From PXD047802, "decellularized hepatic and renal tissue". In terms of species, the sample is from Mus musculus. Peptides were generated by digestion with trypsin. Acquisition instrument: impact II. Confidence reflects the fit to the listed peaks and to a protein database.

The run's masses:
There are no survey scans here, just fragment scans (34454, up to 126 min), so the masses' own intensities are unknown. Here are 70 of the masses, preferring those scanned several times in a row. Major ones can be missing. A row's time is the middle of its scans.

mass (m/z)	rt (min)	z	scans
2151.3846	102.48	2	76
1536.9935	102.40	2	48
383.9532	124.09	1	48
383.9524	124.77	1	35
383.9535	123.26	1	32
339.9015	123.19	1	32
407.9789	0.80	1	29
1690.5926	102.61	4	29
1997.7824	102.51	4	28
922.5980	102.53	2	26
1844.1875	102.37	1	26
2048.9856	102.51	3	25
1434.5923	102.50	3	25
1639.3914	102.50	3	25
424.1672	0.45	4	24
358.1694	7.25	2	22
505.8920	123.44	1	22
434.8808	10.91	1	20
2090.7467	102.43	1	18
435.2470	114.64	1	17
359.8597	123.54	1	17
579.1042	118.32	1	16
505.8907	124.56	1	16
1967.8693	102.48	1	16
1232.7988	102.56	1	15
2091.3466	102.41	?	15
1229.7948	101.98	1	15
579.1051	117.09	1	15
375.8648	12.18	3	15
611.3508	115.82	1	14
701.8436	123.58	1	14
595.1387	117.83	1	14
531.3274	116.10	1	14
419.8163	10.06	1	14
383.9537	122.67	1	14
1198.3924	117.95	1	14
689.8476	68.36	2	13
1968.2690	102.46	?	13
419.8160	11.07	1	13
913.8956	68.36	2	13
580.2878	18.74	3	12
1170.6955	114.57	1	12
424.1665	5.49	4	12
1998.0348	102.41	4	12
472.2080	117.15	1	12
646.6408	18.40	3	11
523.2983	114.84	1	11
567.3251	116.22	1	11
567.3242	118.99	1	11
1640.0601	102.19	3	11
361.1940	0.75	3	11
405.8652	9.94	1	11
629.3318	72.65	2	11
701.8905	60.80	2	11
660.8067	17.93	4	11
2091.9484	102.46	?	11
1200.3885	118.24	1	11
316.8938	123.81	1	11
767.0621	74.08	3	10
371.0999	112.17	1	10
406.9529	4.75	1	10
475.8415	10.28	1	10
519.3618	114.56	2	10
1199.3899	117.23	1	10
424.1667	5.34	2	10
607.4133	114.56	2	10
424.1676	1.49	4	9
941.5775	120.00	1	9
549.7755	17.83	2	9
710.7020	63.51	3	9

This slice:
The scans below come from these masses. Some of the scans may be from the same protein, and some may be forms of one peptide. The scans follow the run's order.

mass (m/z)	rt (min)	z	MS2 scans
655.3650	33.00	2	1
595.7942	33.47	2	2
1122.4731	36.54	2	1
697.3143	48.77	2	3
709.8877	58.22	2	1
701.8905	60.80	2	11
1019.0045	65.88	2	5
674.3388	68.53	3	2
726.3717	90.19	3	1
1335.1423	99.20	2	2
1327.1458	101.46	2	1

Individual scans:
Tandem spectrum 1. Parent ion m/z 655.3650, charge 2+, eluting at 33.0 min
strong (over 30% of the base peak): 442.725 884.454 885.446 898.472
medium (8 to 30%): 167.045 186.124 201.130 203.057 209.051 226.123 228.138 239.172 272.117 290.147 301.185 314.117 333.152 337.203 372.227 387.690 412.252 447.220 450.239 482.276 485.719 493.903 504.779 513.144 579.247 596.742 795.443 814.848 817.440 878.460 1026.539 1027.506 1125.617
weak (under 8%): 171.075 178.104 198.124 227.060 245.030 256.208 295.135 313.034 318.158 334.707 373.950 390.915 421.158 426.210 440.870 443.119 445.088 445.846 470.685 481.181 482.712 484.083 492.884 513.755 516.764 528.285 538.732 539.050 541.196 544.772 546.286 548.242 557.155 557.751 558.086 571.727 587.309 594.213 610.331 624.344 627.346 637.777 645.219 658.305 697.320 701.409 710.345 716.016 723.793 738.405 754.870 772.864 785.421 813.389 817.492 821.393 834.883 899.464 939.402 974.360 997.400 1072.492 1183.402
Labelled peaks: b_4 (412.252), y_6-NH3 (610.331), y_6 (627.346), y_8 (785.421), y_9 (898.472), y_10 (1026.539), y_11 (1125.617)
Match: IAVQP[Oxidation]GTLGPQGR [40%]
From: Collagen alpha-2(IV) chain (Col4a2, P08122), if the peptide is right

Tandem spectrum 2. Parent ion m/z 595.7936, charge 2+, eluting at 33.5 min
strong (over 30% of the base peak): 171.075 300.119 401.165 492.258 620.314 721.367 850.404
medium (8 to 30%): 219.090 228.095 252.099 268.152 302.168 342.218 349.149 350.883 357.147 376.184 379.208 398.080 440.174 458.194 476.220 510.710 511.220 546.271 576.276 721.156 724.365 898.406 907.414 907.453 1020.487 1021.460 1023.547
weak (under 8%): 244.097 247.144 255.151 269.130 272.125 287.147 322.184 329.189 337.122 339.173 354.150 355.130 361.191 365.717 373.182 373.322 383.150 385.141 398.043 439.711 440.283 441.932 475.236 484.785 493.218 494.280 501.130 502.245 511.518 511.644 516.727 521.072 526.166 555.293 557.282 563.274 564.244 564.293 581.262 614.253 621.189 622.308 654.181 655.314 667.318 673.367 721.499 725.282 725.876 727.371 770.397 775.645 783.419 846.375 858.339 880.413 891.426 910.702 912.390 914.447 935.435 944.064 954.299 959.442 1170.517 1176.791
Labelled peaks: int(P[Oxidation]GE) (300.119), y_2 (322.184), y_7²⁺ (361.191), y_3 (379.208), int(P[Oxidation]GET) (401.165), y_4-NH3 (475.236), y_4 (492.258), y_5-NH3 (546.271), y_6 (620.314), y_7 (721.367), y_8 (850.404), y_9 (907.414), y_10 (1020.487)
Match: GLP[Oxidation]GETGAP[Oxidation]GFR [90%]
From: Collagen alpha-2(IV) chain (Col4a2, P08122)

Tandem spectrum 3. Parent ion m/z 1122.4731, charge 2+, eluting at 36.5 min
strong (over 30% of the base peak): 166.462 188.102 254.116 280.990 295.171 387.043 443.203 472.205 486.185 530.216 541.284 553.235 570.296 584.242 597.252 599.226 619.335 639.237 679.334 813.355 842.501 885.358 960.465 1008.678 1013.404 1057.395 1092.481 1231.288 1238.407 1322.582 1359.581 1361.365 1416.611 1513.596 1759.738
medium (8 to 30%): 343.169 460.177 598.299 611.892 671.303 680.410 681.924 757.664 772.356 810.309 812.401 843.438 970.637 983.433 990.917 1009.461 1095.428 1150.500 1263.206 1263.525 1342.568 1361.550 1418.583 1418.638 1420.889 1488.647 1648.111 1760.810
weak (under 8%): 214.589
Labelled peaks: b_5 (486.185), b_6 (599.226), y_13-H2O²⁺ (671.303), b_10 (885.358), y_10 (1092.481), y_13-NH3 (1342.568), y_13 (1359.581), y_14 (1416.611)
Match: GEP[Oxidation]GEP[Oxidation]GTAGPP[Oxidation]GPSVGDEDSMR [35%]
From: Collagen alpha-2(IV) chain (Col4a2, P08122), if the peptide is right

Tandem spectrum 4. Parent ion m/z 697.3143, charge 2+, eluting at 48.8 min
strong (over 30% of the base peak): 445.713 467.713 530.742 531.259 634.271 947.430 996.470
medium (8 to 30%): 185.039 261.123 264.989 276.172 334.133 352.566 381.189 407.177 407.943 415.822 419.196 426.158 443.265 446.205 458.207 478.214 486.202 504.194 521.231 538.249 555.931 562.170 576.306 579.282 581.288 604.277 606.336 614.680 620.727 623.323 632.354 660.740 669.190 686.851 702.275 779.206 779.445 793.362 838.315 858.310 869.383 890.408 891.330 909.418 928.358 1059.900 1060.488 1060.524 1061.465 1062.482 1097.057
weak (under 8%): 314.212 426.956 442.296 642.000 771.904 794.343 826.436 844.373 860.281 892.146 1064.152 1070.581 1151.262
Labelled peaks: b_3 (334.133), y_8²⁺ (445.713), b_5-H2O (486.202), y_10²⁺ (530.742), y_11²⁺ (604.277), y_7 (793.362), y_8 (890.408), y_9 (947.430), y_10 (1060.488)
Match: EGFP[Oxidation]GPP[Oxidation]GFM[Oxidation]GPR [30%]; alternatively EGFP[Oxidation]GPP[Oxidation]GFMGP[Oxidation]R [10%]
From: Collagen alpha-2(IV) chain (Col4a2, P08122), if the peptide is right

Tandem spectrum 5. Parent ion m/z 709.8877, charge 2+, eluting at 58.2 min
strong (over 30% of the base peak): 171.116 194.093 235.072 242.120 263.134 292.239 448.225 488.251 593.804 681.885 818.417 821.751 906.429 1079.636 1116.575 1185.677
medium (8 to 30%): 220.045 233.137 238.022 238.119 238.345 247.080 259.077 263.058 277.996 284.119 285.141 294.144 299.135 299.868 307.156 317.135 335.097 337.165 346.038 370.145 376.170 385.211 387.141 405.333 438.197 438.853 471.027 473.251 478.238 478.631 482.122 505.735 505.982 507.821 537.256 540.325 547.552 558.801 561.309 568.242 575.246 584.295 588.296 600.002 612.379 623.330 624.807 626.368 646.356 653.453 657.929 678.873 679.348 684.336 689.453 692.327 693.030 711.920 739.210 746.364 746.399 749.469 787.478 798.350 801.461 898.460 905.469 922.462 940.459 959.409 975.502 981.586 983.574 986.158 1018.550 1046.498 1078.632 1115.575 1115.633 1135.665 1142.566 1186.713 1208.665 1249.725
Labelled peaks: b_3 (284.119), b_5 (438.197), y_4 (448.225), y_5 (561.309), y_7 (787.478), y_9 (981.586), y_10 (1078.632), y_11 (1135.665)
Match: GP[Oxidation]P[Oxidation]GPPPLILP[Oxidation]GMK [30%]; alternatively GP[Oxidation]P[Oxidation]GPPPLILPGM[Oxidation]K [10%]
From: Collagen alpha-2(IV) chain (Col4a2, P08122), if the peptide is right

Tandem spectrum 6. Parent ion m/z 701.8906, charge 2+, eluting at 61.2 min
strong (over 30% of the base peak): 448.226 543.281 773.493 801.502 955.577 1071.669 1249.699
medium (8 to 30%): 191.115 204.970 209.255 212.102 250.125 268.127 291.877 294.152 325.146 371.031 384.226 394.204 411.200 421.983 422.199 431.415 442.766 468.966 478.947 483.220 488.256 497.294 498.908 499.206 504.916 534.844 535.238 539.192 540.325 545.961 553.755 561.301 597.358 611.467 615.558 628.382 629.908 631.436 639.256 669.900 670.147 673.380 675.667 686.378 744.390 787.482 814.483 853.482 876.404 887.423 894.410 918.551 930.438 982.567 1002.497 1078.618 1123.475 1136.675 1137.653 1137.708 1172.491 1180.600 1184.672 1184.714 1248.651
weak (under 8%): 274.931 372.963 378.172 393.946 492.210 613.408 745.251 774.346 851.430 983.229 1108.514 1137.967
Labelled peaks: b_3 (268.127), b_4 (325.146), a_5 (394.204), b_5 (422.199), y_8²⁺ (442.766), y_4 (448.226), y_5 (561.301), y_13²⁺ (673.380), y_7 (787.482), b_10 (955.577), y_10 (1078.618)
Match: GPP[Oxidation]GPPPLILP[Oxidation]GMK [50%]; alternatively GPP[Oxidation]GPPPLILPGM[Oxidation]K [5%]
From: Collagen alpha-2(IV) chain (Col4a2, P08122), if the peptide is right

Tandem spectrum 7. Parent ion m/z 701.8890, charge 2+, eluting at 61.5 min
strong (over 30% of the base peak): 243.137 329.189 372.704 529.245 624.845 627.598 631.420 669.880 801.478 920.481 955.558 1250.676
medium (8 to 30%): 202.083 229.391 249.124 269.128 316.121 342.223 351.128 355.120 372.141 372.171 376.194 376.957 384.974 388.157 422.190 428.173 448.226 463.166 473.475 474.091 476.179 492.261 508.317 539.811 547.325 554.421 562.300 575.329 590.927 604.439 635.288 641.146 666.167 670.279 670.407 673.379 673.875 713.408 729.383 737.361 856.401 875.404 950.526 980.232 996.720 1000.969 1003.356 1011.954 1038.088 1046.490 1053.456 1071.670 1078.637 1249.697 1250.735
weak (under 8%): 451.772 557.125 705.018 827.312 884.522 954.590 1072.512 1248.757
Labelled peaks: no ion series assigned
Match: unassigned

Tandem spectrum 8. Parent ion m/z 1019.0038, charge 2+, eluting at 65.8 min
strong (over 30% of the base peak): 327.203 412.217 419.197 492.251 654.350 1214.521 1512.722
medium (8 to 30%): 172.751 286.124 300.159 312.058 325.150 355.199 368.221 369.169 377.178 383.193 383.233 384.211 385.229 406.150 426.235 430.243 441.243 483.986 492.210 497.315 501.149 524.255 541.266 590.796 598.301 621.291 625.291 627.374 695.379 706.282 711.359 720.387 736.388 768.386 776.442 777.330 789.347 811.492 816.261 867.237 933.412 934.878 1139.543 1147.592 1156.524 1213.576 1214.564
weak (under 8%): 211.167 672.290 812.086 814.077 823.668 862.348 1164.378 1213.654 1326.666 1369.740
Labelled peaks: int(GPP[Oxidation]G) (325.150), int(LP[Oxidation]GA) (355.199), b_5 (412.217), y_4 (492.251), b_8 (711.359), y_11 (1156.524), y_12 (1213.576), y_13 (1326.666), y_15 (1512.722)
Match: GLP[Oxidation]GALGEIGPQGPP[Oxidation]GDP[Oxidation]GFR [35%]
From: Collagen alpha-2(IV) chain (Col4a2, P08122), if the peptide is right

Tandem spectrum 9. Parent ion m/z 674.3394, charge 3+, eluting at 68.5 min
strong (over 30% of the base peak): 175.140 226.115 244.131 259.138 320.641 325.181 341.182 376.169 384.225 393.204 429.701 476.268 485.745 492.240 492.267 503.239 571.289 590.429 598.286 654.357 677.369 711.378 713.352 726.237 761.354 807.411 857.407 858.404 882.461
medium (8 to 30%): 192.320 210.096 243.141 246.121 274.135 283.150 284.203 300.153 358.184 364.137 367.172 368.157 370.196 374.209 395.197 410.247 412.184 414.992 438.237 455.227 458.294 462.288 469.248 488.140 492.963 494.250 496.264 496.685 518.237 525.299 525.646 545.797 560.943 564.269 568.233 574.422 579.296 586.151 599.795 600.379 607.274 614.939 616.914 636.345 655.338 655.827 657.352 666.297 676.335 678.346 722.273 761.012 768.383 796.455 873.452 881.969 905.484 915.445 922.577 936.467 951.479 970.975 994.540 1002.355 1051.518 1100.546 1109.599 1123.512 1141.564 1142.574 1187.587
Labelled peaks: b_4 (341.182), y_8²⁺ (429.701), y_4 (476.268), b_6 (525.299), y_13²⁺ (655.827), b_8 (711.378), y_7 (761.354), y_8 (858.404), y_9 (915.445), y_11-NH3 (1123.512)
Match: GLP[Oxidation]GALGEIGPQGPP[Oxidation]GDPGFR [35%]
From: Collagen alpha-2(IV) chain (Col4a2, P08122), if the peptide is right

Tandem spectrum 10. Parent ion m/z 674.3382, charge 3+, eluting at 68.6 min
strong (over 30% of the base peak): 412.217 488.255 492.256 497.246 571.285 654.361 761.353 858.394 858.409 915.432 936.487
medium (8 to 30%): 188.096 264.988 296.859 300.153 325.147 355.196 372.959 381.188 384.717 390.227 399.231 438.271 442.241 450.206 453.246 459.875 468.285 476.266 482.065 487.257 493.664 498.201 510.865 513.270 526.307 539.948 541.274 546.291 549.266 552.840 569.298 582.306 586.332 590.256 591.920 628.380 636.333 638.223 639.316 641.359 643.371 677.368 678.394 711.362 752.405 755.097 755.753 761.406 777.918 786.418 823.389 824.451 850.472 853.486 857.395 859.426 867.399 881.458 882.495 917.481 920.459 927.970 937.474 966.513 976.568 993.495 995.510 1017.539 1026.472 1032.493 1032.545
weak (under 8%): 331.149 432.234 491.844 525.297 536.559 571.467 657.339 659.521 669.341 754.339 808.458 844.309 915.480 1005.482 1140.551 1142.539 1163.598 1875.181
Labelled peaks: int(LGE) (300.153), int(LP[Oxidation]GA) (355.196), y_7²⁺ (381.188), b_5 (412.217), y_4 (492.256), b_6 (525.297), y_5-NH3 (590.256), b_8 (711.362), y_7 (761.353), b_9 (824.451), y_8 (858.409), b_10 (881.458), y_9 (915.432), y_10-NH3 (1026.472), y_11 (1140.551), b_13 (1163.598)
Match: GLP[Oxidation]GALGEIGPQGPPGDP[Oxidation]GFR [35%]
From: Collagen alpha-2(IV) chain (Col4a2, P08122), if the peptide is right

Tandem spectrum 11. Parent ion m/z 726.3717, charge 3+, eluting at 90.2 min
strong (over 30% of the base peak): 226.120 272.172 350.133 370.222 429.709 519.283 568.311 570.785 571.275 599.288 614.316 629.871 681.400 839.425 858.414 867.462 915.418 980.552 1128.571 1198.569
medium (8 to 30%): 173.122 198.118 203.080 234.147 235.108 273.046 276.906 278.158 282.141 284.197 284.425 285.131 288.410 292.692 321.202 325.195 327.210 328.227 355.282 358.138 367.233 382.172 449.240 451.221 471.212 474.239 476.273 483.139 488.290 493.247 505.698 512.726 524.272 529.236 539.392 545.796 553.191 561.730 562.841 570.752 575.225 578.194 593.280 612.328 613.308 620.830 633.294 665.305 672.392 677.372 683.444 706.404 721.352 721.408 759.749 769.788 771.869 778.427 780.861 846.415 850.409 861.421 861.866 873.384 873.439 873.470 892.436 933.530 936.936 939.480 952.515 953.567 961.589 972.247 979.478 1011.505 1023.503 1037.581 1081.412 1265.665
Labelled peaks: b_3 (327.210), y_8²⁺ (429.709), b_11²⁺ (519.283), b_6 (568.311), y_11²⁺ (570.785), y_12²⁺ (599.288), b_7 (681.400), b_8-NH3 (721.408), y_8 (858.414), b_9 (867.462), y_9 (915.418), b_10 (980.552), b_11 (1037.581)
Match: RGLP[Oxidation]GALGEIGPQGPPGDP[Oxidation]GFR [20%]; alternatively RGLP[Oxidation]GALGEIGPQGPP[Oxidation]GDPGFR [15%]
From: Collagen alpha-2(IV) chain (Col4a2, P08122), if the peptide is right

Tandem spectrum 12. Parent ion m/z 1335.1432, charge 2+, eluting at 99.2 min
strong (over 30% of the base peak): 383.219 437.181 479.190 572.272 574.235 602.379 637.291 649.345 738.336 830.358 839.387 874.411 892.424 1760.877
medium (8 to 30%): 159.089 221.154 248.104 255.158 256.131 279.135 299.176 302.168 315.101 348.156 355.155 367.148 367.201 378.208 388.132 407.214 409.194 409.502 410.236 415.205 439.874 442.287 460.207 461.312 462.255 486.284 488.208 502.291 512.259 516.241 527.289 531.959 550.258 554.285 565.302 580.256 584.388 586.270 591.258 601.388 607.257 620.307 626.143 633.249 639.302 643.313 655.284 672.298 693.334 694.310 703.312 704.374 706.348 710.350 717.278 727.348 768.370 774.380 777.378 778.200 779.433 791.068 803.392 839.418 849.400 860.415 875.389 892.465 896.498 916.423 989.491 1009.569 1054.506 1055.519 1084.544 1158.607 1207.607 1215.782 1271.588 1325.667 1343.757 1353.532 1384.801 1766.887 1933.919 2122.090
Labelled peaks: no ion series assigned
Match: unidentified

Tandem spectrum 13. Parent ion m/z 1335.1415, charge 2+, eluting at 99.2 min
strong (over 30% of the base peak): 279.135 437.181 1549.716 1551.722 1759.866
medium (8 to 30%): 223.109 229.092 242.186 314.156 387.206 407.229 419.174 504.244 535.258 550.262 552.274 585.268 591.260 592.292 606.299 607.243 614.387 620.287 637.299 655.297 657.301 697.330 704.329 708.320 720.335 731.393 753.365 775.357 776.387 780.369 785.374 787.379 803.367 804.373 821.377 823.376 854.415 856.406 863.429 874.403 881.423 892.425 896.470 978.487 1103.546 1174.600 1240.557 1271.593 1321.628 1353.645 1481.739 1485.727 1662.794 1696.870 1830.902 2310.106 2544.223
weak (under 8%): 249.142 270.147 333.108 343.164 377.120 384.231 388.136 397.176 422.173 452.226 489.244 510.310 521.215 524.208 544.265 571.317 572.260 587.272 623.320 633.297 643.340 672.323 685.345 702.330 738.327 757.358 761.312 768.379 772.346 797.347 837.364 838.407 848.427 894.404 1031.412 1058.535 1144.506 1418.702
Labelled peaks: a_2 (223.109), int(TAP) (270.147), y_2 (279.135), int(EEE) (388.136), y_3 (407.229), b_3-H2O (419.174), b_3 (437.181), b_4 (550.262), int(PMM[Oxidation]PV) (572.260), b_5 (637.299), int(PVAEEE) (655.297), b_6-H2O (720.335), y_13²⁺ (775.357), b_7-H2O (821.377), b_8-H2O (892.425), y_8 (978.487), y_10 (1174.600), y_11 (1321.628), y_13-CH4SO (1485.727), y_13 (1549.716), y_14 (1662.794), y_15 (1759.866), y_16 (1830.902)
Match: SYWLSTTAPLPMM[Oxidation]PVAEEEIKPY [85%]; alternatively SYWLSTTAPLPM[Oxidation]MPVAEEEIKPY [10%]
From: Collagen alpha-2(IV) chain (Col4a2, P08122)

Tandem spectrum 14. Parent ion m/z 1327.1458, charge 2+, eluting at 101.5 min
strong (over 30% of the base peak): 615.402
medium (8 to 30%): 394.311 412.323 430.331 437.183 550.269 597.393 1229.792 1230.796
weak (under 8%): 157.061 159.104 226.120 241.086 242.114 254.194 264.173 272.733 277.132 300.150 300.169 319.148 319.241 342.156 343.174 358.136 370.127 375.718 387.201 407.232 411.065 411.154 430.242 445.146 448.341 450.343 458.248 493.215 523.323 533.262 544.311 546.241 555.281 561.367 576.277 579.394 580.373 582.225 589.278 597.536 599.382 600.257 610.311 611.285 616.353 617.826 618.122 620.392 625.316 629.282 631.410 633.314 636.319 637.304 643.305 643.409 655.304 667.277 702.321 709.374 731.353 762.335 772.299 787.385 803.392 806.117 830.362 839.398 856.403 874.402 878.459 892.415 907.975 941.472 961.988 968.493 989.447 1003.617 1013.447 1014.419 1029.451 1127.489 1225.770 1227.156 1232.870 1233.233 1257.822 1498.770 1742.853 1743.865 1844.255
Labelled peaks: y_3 (407.232), b_3 (437.183), b_4 (550.269), b_5 (637.304), b_7 (839.398), b_8-H2O (892.415), y_16²⁺ (907.975), y_15 (1743.865)
Match: SYWLSTTAPLPMMPVAEEEIKPY [45%]
From: Collagen alpha-2(IV) chain (Col4a2, P08122), if the peptide is right

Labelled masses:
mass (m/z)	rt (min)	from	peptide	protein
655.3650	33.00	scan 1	IAVQP[Oxidation]GTLGPQGR (only a guess)	Col4a2, if the peptide is right
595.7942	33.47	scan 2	GLP[Oxidation]GETGAP[Oxidation]GFR	Col4a2
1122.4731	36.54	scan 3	GEP[Oxidation]GEP[Oxidation]GTAGPP[Oxidation]GPSVGDEDSMR (only a guess)	Col4a2, if the peptide is right
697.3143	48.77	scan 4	EGFP[Oxidation]GPP[Oxidation]GFM[Oxidation]GPR (only a guess)	Col4a2, if the peptide is right
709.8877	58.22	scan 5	GP[Oxidation]P[Oxidation]GPPPLILP[Oxidation]GMK (only a guess)	Col4a2, if the peptide is right
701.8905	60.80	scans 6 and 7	GPP[Oxidation]GPPPLILP[Oxidation]GMK (uncertain)	Col4a2, if the peptide is right
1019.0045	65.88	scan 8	GLP[Oxidation]GALGEIGPQGPP[Oxidation]GDP[Oxidation]GFR (only a guess)	Col4a2, if the peptide is right
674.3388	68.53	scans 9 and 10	GLP[Oxidation]GALGEIGPQGPPGDP[Oxidation]GFR (only a guess)	Col4a2, if the peptide is right
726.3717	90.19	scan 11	RGLP[Oxidation]GALGEIGPQGPPGDP[Oxidation]GFR (only a guess)	Col4a2, if the peptide is right
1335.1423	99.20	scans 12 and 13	SYWLSTTAPLPMM[Oxidation]PVAEEEIKPY (site uncertain)	Col4a2
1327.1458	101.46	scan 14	SYWLSTTAPLPMMPVAEEEIKPY (only a guess)	Col4a2, if the peptide is right

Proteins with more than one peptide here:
- Scans 2 and 13: 2 peptides of Collagen alpha-2(IV) chain (Col4a2, P08122). These scans cover residues 792-803 and 1559-1581 of its 1707 residues. Scans 1, 3, 4, 5, 6, 8, 9, 10, 11 and 14 may belong here too.